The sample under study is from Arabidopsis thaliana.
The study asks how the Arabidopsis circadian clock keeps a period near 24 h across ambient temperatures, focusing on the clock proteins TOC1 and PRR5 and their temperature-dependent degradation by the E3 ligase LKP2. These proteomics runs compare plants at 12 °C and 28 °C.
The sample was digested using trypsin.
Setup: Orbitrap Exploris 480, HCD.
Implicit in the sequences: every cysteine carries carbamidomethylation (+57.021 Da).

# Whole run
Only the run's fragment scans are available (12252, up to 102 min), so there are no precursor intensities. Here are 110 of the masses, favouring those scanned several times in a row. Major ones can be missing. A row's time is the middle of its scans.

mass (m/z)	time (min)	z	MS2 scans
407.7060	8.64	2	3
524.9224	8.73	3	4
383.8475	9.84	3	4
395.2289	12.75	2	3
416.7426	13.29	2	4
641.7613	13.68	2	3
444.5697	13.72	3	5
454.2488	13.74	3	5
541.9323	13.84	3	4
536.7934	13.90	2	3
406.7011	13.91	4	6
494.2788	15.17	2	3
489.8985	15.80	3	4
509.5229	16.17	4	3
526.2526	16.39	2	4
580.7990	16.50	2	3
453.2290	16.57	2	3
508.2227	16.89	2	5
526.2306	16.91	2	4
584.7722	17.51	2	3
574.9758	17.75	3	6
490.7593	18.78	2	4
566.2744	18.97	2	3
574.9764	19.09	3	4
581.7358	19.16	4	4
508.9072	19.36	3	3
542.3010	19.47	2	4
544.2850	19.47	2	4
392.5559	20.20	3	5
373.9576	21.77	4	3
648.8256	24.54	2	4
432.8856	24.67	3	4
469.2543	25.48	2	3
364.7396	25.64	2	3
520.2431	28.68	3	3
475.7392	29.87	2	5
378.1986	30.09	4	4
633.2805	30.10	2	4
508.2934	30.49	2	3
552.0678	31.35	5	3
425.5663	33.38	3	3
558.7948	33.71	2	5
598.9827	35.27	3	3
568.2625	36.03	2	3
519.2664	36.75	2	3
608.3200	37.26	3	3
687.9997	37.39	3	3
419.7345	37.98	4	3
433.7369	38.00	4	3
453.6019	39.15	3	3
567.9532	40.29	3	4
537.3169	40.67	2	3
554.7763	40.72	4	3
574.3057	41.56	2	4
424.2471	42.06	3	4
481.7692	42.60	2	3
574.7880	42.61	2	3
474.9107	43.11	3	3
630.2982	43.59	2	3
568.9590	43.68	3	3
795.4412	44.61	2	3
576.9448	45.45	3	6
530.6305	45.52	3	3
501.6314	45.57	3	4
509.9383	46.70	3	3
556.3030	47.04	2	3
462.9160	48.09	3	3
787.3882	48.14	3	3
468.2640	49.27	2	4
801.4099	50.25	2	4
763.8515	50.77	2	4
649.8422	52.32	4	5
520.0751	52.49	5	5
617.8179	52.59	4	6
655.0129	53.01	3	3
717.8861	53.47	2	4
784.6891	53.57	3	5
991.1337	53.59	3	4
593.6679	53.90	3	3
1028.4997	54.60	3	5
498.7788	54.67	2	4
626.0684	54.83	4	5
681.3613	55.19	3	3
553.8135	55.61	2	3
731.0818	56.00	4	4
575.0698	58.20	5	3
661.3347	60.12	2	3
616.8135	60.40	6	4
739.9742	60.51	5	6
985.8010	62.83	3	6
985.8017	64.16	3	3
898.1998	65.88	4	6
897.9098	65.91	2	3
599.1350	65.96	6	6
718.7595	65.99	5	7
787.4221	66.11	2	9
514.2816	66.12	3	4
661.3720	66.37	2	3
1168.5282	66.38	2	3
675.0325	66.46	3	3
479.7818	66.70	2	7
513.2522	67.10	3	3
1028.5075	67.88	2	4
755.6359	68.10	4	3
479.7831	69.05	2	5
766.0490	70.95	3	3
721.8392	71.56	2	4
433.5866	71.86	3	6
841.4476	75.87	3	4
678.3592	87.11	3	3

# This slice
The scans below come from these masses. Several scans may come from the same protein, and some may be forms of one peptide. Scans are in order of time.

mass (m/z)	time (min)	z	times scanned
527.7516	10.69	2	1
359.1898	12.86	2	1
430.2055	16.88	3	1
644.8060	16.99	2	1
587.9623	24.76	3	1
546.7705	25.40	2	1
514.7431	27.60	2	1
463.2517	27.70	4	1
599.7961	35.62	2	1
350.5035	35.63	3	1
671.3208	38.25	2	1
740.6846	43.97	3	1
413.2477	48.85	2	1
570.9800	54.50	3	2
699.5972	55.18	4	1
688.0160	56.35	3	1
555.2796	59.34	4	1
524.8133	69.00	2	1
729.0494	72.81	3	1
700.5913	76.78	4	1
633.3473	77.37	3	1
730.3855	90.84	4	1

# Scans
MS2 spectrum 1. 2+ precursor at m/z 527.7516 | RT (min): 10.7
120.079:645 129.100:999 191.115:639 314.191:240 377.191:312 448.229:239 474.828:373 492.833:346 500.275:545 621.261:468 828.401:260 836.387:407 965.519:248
Peptide candidates:
- AFSKEDMAR (confidence 90%)
Peak identities:
mz,ion
377.191,y(3) +MAR
621.261,y(5) +ED
836.387,y(7) +SK
191.115,a(2)
120.079,imm. F

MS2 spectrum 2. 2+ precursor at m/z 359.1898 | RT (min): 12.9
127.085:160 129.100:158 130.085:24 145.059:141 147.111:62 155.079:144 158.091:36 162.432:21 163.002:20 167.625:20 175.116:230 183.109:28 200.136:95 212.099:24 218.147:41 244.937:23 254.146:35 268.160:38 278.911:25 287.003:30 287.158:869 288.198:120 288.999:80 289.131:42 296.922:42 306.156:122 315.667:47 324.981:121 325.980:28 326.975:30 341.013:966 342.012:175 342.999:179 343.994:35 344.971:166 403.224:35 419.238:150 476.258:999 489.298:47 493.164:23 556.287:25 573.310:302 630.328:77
Peptide candidates:
- SGPGIMR (confidence 99%)
Peak identities:
mz,ion
175.116,y(1) +R
306.156,y(2) +M
419.238,y(3) +I
476.258,y(4) +G
573.310,y(5) +P
287.158,y(5)++
630.328,y(6) +G
315.667,y(6)++
145.059,b(2) +SG
158.091,y(1)-NH3
289.131,y(2)-NH3
556.287,y(5)-NH3
127.085,GP-CO internal
155.079,GP internal
212.099,GPG internal
268.160,PGI internal

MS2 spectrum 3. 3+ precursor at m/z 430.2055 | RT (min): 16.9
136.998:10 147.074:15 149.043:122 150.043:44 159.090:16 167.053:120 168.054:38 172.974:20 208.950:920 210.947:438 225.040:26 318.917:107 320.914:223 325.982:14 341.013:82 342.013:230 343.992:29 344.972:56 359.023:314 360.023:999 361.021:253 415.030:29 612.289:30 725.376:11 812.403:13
Peptide candidates:
- SSSSQSIWGGHR (confidence 90%)
Peak identities:
mz,ion
612.289,y(5)
725.376,y(6) +I
812.403,y(7) +S
147.074,a(2)
159.090,imm. W

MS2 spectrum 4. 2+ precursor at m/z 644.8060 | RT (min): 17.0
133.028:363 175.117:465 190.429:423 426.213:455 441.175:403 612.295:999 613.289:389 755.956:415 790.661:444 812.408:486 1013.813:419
Peptide candidates:
- SSSSQSIWGGHR (confidence 90%)
Peak identities:
mz,ion
175.117,y(1) +R
426.213,y(4) +GGH
612.295,y(5) +W
812.408,y(7) +SI

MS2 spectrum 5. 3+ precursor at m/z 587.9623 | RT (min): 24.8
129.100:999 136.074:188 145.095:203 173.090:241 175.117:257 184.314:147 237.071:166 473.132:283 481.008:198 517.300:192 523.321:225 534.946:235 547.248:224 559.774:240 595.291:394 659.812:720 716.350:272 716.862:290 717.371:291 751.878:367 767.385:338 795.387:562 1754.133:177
Peptide candidates:
- ATSALEAGGSREDTIQR (confidence 99%)
Peak identities:
mz,ion
175.117,y(1) +R
517.300,y(4) +TIQ
559.774,y(10)++
595.291,y(11)++ +A
659.812,y(12)++ +E
716.350,y(13)++ +L
751.878,y(14)++ +A
795.387,y(15)++ +S
173.090,b(2) +AT
145.095,a(2)

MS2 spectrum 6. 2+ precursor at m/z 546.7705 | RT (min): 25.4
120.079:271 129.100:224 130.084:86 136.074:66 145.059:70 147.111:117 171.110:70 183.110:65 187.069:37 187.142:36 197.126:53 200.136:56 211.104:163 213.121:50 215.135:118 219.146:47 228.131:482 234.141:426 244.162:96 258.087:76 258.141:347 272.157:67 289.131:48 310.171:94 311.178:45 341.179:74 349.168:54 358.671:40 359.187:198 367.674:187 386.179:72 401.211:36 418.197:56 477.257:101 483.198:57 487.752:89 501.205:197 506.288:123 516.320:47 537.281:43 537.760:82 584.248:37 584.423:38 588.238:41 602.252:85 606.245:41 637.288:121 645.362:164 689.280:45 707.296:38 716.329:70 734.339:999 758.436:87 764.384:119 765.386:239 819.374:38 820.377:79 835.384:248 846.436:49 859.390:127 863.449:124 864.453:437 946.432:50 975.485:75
Peptide candidates:
- GLSTVVCDNK (confidence 90%)
Peak identities:
mz,ion
147.111,y(1) +K
734.339,y(6)
367.674,y(6)++
835.384,y(7) +T
418.197,y(7)++
171.110,b(2) +GL
258.141,b(3) +S
359.187,b(4) +T
129.100,y(1)-H2O
130.084,y(1)-NH3
716.329,y(6)-H2O
358.671,y(6)-H2O++
341.179,b(4)-H2O
537.760,p-H2O++

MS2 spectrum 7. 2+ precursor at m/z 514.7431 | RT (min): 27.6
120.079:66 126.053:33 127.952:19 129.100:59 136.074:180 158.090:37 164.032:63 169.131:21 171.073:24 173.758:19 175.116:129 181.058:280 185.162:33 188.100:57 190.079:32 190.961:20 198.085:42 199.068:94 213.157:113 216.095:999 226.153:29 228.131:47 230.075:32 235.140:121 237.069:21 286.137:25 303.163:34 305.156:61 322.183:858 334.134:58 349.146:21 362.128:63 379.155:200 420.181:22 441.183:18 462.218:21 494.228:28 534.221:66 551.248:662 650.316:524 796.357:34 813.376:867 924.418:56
Peptide candidates:
- SQYVGGDFR (confidence 99%)
Peak identities:
mz,ion
175.116,y(1) +R
322.183,y(2) +F
494.228,y(4) +GD
551.248,y(5) +G
650.316,y(6) +V
813.376,y(7) +Y
216.095,b(2) +SQ
379.155,b(3) +Y
158.090,y(1)-NH3
305.156,y(2)-NH3
420.181,y(3)-NH3
534.221,y(5)-NH3
796.357,y(7)-NH3
462.218,y(8)-H2O++
198.085,b(2)-H2O
199.068,b(2)-NH3
362.128,b(3)-NH3
188.100,a(2)
230.075,GGD internal
120.079,imm. F
136.074,imm. Y

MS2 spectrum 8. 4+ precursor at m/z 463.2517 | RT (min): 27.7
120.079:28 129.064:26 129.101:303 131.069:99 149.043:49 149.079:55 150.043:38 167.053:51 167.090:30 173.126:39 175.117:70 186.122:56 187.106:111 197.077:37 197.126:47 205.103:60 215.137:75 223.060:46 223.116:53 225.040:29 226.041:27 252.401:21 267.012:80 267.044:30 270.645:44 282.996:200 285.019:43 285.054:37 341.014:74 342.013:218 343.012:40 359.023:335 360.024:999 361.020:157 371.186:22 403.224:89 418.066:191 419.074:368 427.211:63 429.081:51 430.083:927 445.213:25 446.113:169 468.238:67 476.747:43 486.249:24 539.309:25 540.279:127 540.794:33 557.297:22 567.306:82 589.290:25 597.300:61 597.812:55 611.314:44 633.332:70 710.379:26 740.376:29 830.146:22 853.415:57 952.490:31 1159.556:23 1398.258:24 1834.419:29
Peptide candidates:
- ELKDVAGGKVNQAHLDR (confidence 99%)
Peak identities:
mz,ion
175.117,y(1) +R
403.224,y(3) +LD
540.279,y(4) +H
270.645,y(4)++
611.314,y(5) +A
853.415,y(7) +NQ
427.211,y(7)++
952.490,y(8) +V
476.747,y(8)++
540.794,y(9)++ +K
597.812,y(11)++ +GG
633.332,y(12)++ +A
740.376,y(14)++ +DV
486.249,b(4)
468.238,b(4)-H2O
567.306,b(5)-H2O
215.137,a(2)

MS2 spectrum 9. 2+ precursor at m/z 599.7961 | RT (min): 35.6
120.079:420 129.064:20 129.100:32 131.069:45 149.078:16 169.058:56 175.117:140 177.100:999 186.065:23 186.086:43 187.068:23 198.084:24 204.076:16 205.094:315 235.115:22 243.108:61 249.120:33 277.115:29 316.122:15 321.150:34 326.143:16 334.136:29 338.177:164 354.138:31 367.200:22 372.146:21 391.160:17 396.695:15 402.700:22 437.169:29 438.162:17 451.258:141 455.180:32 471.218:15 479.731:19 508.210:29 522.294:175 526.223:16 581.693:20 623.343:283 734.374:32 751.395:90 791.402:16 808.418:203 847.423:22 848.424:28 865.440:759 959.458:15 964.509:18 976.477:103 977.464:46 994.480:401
Peptide candidates:
- GFEGGQTALYR (confidence 99%)
Peak identities:
mz,ion
175.117,y(1) +R
338.177,y(2) +Y
451.258,y(3) +L
522.294,y(4) +A
623.343,y(5) +T
751.395,y(6) +Q
808.418,y(7) +G
865.440,y(8) +G
994.480,y(9) +E
205.094,b(2) +GF
334.136,b(3) +E
391.160,b(4) +G
321.150,y(2)-NH3
734.374,y(6)-NH3
367.200,y(6)-H2O++
791.402,y(7)-NH3
847.423,y(8)-H2O
976.477,y(9)-H2O
977.464,y(9)-NH3
316.122,b(3)-H2O
177.100,a(2)
169.058,EG-H2O internal
186.086,GQ internal
187.068,EG internal
243.108,GGQ internal
249.120,FE-CO internal
277.115,FE internal
372.146,EGGQ internal
120.079,imm. F

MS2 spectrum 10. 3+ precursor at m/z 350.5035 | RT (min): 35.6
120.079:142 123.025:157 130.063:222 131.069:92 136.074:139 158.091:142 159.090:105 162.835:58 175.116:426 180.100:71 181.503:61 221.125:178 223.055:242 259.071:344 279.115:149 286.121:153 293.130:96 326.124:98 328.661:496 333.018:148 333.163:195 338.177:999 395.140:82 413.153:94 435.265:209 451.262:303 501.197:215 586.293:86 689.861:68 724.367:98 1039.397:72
Peptide candidates:
- GMHSWLYR (confidence 99%)
Peak identities:
mz,ion
175.116,y(1) +R
338.177,y(2) +Y
451.262,y(3) +L
724.367,y(5) +SW
326.124,b(3) +GMH
413.153,b(4) +S
158.091,y(1)-NH3
395.140,b(4)-H2O
136.074,imm. Y
159.090,imm. W

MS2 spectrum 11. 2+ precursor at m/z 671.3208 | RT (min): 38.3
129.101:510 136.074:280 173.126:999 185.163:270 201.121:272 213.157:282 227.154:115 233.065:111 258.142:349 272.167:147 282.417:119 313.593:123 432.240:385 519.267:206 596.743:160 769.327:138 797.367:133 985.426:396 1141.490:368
Peptide candidates:
- TVGVGMDYSPTSK (confidence 99%)
Peak identities:
mz,ion
432.240,y(4)
519.267,y(5) +S
797.367,y(7) +DY
985.426,y(9) +GM
1141.490,y(11) +GV
201.121,b(2) +TV
258.142,b(3) +G
129.101,y(1)-H2O
173.126,a(2)
136.074,imm. Y

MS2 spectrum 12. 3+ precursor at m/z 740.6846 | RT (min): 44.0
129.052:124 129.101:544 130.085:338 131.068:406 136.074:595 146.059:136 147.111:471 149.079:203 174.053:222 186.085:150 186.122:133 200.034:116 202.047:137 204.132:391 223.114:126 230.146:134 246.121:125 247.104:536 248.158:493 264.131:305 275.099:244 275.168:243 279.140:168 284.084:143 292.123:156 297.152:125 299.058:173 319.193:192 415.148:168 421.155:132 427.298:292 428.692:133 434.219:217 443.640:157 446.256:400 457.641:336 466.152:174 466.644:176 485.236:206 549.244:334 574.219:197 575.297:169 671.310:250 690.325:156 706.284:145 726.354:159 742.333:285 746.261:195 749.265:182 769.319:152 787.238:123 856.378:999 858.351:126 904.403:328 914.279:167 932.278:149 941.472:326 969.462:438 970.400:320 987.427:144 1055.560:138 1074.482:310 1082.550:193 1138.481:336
Peptide candidates:
- RQEGEAANLISM[+15.9949]DVDEPTTK (confidence 99%)
Peak identities:
mz,ion
147.111,y(1) +K
248.158,y(2) +T
446.256,y(4) +PT
575.297,y(5) +E
690.325,y(6) +D
904.403,y(8) +DV
1138.481,y(10) +SM[+15.9949]
671.310,b(6)
742.333,b(7) +A
856.378,b(8) +N
428.692,b(8)++
969.462,b(9) +L
485.236,b(9)++
1082.550,b(10) +I
129.101,y(1)-H2O
130.085,y(1)-NH3
230.146,y(2)-H2O
1074.482,y(10)-CH4SO
292.123,b(5)-NH3++
941.472,a(9)

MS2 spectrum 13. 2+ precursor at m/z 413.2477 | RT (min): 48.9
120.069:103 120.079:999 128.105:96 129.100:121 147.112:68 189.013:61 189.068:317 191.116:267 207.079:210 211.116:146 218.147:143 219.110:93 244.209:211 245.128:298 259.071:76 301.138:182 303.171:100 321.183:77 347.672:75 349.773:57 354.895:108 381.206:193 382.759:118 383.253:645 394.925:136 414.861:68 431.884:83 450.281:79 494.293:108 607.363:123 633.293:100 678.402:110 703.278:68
Peptide candidates:
- FALIYAK (confidence 99%)
Peak identities:
mz,ion
147.112,y(1) +K
218.147,y(2) +A
381.206,y(3) +Y
494.293,y(4) +I
607.363,y(5) +L
678.402,y(6) +A
219.110,b(2) +FA
129.100,y(1)-H2O
191.116,a(2)
120.079,imm. F

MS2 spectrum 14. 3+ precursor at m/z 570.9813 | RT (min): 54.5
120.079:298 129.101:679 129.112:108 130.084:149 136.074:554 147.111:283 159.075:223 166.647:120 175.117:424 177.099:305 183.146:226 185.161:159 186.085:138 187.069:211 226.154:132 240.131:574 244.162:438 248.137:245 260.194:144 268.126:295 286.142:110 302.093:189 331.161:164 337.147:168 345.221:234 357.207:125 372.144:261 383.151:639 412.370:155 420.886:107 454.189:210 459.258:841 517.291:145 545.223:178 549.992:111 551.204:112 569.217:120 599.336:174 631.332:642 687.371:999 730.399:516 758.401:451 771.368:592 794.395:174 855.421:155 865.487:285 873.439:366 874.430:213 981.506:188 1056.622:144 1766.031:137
Peptide candidates:
- VKEIEGDPLVNADALK (confidence 90%)
Peak identities:
mz,ion
147.111,y(1) +K
260.194,y(2) +L
517.291,y(5) +ADA
631.332,y(6) +N
730.399,y(7) +V
357.207,b(3) +VKE
599.336,b(5) +IE
981.506,b(9)
129.101,y(1)-H2O
130.084,y(1)-NH3

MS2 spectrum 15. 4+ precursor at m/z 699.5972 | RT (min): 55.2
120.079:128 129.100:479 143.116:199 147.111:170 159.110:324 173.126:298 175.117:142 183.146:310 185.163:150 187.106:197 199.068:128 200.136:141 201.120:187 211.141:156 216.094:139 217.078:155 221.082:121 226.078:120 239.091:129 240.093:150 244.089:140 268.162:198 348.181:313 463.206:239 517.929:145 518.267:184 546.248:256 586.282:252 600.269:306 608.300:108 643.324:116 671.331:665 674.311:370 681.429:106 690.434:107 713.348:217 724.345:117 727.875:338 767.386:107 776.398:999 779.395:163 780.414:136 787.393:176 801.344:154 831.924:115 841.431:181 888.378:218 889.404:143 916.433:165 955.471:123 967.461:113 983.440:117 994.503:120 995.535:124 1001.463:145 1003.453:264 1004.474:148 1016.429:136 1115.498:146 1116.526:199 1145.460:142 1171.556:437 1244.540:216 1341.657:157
Peptide candidates:
- VSGSEHGFSLNEPLGISENKLHDGSGK (confidence 99%)
Peak identities:
mz,ion
147.111,y(1) +K
348.181,y(4) +GSG
463.206,y(5) +D
600.269,y(6) +H
713.348,y(7) +L
841.431,y(8) +K
955.471,y(9) +N
1171.556,y(11) +SE
586.282,y(11)++
1341.657,y(13) +GI
671.331,y(13)++
727.875,y(14)++ +L
776.398,y(15)++ +P
517.929,y(15)+++
779.395,y(22)+++
187.106,b(2) +VS
801.344,b(8)
888.378,b(9) +S
1001.463,b(10) +L
1115.498,b(11) +N
1244.540,b(12) +E
129.100,y(1)-H2O
767.386,y(15)-H2O++
831.924,y(16)-H2O++
983.440,b(10)-H2O
159.110,a(2)
173.126,SL-CO internal
183.146,PL-CO internal
199.068,SE-H2O internal
201.120,SL internal
211.141,PL internal
216.094,NE-CO internal
217.078,SE internal
226.078,NE-H2O internal
244.089,NE internal
268.162,PLG internal
120.079,imm. F
518.267,y(15)+++ iso1

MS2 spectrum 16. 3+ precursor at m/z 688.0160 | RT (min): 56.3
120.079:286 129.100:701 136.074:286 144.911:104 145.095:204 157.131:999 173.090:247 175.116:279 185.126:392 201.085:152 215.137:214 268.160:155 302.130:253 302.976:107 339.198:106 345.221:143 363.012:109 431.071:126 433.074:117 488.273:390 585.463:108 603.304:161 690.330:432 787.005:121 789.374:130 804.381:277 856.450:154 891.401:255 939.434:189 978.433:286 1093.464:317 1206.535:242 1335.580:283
Peptide candidates:
- ALTAELKELDSSNSDAIER (confidence 99%)
Peak identities:
mz,ion
175.116,y(1) +R
488.273,y(4) +AIE
603.304,y(5) +D
690.330,y(6) +S
804.381,y(7) +N
891.401,y(8) +S
978.433,y(9) +S
1093.464,y(10) +D
1206.535,y(11) +L
1335.580,y(12) +E
939.434,y(17)++
185.126,b(2) +AL
268.160,b(3)-H2O
339.198,b(4)-H2O
157.131,a(2)
145.095,TA-CO internal
173.090,TA internal
201.085,AE internal
215.137,LT internal
302.130,TAE internal

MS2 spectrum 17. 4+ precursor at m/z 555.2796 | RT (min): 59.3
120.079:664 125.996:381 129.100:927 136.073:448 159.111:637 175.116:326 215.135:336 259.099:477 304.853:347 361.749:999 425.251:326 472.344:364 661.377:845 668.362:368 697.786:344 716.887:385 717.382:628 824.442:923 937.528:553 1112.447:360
Peptide candidates:
- GSNLPDDSPGNGGLIYHVIHR (confidence 90%)
Peak identities:
mz,ion
175.116,y(1) +R
425.251,y(3) +IH
661.377,y(5) +HV
824.442,y(6) +Y
937.528,y(7) +I
668.362,y(12)++
716.887,y(13)++ +P
259.099,b(3) +GSN
136.073,imm. Y

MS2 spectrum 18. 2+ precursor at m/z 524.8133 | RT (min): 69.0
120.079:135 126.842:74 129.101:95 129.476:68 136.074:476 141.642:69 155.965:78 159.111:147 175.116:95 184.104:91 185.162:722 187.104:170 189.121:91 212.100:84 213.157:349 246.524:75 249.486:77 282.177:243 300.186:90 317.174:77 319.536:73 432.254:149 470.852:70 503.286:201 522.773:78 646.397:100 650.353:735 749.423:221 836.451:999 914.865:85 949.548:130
Peptide candidates:
- VLSVFASLGR (confidence 99%)
Peak identities:
mz,ion
175.116,y(1) +R
432.254,y(4) +SLG
503.286,y(5) +A
650.353,y(6) +F
749.423,y(7) +V
836.451,y(8) +S
213.157,b(2) +VL
300.186,b(3) +S
282.177,b(3)-H2O
185.162,a(2)
159.111,SV-CO internal
187.104,SV internal
120.079,imm. F

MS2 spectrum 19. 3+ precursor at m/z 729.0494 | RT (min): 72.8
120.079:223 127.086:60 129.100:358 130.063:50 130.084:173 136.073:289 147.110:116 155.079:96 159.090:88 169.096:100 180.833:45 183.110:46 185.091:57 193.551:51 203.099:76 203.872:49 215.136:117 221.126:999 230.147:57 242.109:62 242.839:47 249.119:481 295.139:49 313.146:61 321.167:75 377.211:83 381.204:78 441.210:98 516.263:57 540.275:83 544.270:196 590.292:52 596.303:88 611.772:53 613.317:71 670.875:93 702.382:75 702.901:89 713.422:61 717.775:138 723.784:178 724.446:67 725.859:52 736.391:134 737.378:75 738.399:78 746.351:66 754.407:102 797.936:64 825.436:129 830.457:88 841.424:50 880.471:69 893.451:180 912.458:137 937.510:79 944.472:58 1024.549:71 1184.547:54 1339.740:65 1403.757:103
Peptide candidates:
- TFLTTM[+15.9949]APVISRDPVVFM[+15.9949]K (confidence 90%)
Peak identities:
mz,ion
147.110,y(1) +K
441.210,y(3) +FM[+15.9949]
540.275,y(4) +V
736.391,y(6) +PV
1403.757,y(12)
702.382,y(12)++
912.458,y(16)++
249.119,b(2) +TF
129.100,y(1)-H2O
130.084,y(1)-NH3
230.147,y(2)-CH4SO
377.211,y(3)-CH4SO
221.126,a(2)
590.292,PVVFM[+15.9949] internal
120.079,imm. F

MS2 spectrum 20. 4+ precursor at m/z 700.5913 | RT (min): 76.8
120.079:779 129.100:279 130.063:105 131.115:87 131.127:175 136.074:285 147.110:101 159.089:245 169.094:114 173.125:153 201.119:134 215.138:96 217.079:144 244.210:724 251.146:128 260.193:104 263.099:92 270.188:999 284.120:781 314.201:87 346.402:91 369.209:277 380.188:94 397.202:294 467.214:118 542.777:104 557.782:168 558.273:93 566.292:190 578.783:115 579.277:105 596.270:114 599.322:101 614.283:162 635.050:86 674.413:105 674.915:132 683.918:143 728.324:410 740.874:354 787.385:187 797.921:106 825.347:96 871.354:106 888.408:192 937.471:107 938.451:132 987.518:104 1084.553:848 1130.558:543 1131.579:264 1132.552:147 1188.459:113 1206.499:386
Peptide candidates:
- HLESFNFDSEIPADLPVTSSSHELK (confidence 99%)
Peak identities:
mz,ion
147.110,y(1) +K
260.193,y(2) +L
787.385,y(7)
1084.553,y(10) +PVT
542.777,y(10)++
599.322,y(11)++ +L
740.874,y(14)++ +PAD
251.146,b(2) +HL
380.188,b(3) +E
467.214,b(4) +S
614.283,b(5) +F
728.324,b(6) +N
1206.499,b(10)
129.100,y(1)-H2O
596.270,b(5)-H2O
284.120,PAD internal
397.202,IPAD internal
120.079,imm. F

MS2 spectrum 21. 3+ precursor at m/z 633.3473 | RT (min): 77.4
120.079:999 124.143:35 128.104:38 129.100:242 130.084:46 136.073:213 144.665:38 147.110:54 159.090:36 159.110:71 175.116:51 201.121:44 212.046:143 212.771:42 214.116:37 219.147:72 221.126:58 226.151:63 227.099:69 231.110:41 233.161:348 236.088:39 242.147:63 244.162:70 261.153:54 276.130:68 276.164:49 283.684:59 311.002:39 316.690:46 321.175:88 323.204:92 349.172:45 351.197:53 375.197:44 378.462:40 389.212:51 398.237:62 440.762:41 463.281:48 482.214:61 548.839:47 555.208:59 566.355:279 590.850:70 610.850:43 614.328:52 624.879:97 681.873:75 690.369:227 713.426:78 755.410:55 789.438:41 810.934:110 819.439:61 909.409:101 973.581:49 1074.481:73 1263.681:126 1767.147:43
Peptide candidates:
- FLQFVTGTSKVPLEGFK (confidence 90%)
Peak identities:
mz,ion
147.110,y(1) +K
351.197,y(3) +GF
690.369,y(6) +PLE
789.438,y(7) +V
1263.681,y(12)
681.873,y(13)++ +V
755.410,y(14)++ +F
819.439,y(15)++ +Q
261.153,b(2) +FL
389.212,b(3) +Q
129.100,y(1)-H2O
130.084,y(1)-NH3
810.934,y(15)-NH3++
233.161,a(2)
201.121,VT internal
242.147,LQ internal
276.130,QF internal
375.197,QFV internal
120.079,imm. F

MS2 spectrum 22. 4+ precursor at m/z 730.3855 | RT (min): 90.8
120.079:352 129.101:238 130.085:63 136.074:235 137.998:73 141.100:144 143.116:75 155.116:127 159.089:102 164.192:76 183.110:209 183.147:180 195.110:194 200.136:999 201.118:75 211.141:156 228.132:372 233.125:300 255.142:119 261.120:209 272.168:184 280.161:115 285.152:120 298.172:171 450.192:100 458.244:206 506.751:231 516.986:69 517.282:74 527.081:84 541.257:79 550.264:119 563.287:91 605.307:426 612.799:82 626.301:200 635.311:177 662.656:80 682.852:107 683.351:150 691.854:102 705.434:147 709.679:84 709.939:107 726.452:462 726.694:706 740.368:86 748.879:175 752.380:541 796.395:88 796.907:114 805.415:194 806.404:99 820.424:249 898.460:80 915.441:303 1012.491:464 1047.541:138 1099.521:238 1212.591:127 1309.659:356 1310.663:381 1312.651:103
Peptide candidates:
- NIGLGLDQHVPGHGTIPLSPYFFWPR (confidence 90%)
Peak identities:
mz,ion
272.168,y(2) +PR
458.244,y(3) +W
605.307,y(4) +F
752.380,y(5) +F
915.441,y(6) +Y
1012.491,y(7) +P
506.751,y(7)++
1099.521,y(8) +S
550.264,y(8)++
1212.591,y(9) +L
1309.659,y(10) +P
228.132,b(2) +NI
285.152,b(3) +G
1047.541,b(10)
748.879,b(15)++
805.415,b(16)++ +I
255.142,y(2)-NH3
541.257,y(8)-H2O++
740.368,b(15)-NH3++
796.907,b(16)-NH3++
200.136,a(2)
183.147,IP-CO internal
211.141,IP internal
233.125,PY-CO internal
261.120,PY internal
280.161,PLS-H2O internal
298.172,PLS internal
563.287,PGHGTI internal
120.079,imm. F
136.074,imm. Y
159.089,imm. W
1310.663,y(10) iso1

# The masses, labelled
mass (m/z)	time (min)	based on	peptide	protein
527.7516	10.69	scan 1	AFSKEDMAR	UPL2 (or a close relative)
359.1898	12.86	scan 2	SGPGIMR	RPL15
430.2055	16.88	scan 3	SSSSQSIWGGHR	UPL2
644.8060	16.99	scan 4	SSSSQSIWGGHR	UPL2
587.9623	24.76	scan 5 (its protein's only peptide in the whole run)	ATSALEAGGSREDTIQR	NUB1 (rests on one peptide)
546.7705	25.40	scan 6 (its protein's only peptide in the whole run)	GLSTVVCDNK	MAF19.19 (rests on one peptide)
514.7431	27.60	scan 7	SQYVGGDFR	MPPalpha1 (or a close relative)
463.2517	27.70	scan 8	ELKDVAGGKVNQAHLDR	MPPalpha1
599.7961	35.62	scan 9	GFEGGQTALYR	RPL15
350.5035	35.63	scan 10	GMHSWLYR	MPPalpha1
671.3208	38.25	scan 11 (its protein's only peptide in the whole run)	TVGVGMDYSPTSK	hypothetical protein (A0A384KMU4) (rests on one peptide)
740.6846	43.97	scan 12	RQEGEAANLISM[+15.9949]DVDEPTTK	UPL2
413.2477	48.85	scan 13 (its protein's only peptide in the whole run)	FALIYAK	At3g05500 (rests on one peptide)
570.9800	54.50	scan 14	VKEIEGDPLVNADALK	UPL2 (or a close relative)
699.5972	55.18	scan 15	VSGSEHGFSLNEPLGISENKLHDGSGK	UPL2
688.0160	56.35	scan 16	ALTAELKELDSSNSDAIER	BCA4
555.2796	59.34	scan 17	GSNLPDDSPGNGGLIYHVIHR	UPL2 (or a close relative)
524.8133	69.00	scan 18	VLSVFASLGR	UPL2 (or a close relative)
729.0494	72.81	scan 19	TFLTTM[+15.9949]APVISRDPVVFM[+15.9949]K	UPL2 (or a close relative)
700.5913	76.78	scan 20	HLESFNFDSEIPADLPVTSSSHELK	UPL2 (or a close relative)
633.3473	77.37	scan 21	FLQFVTGTSKVPLEGFK	UPL2 (or a close relative)
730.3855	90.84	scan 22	NIGLGLDQHVPGHGTIPLSPYFFWPR	At1g68590

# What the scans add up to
- Scans 1, 3, 4, 12, 14, 15, 17, 18, 19, 20 and 21: 10 peptides of E3 ubiquitin-protein ligase UPL2 (UPL2, Q8H0T4). These scans cover residues 928-939, 970-994, 1656-1674, 1702-1728, 1759-1778, 1837-1857, 1905-1914, 2764-2779 and 3571-3596 of its 3658 residues. 7 of the peptides could also come from a close relative.
- Scans 2 and 9: 2 peptides of Large ribosomal subunit protein uL15c (RPL15, P25873). These scans cover residues 122-139 of its 277 residues.
- Scans 7, 8 and 10: 3 peptides of Probable mitochondrial-processing peptidase subunit alpha-1, mitochondrial (MPPalpha1, Q9ZU25). These scans cover residues 292-300, 349-356 and 402-418 of its 503 residues. 1 of the peptides could also come from a close relative.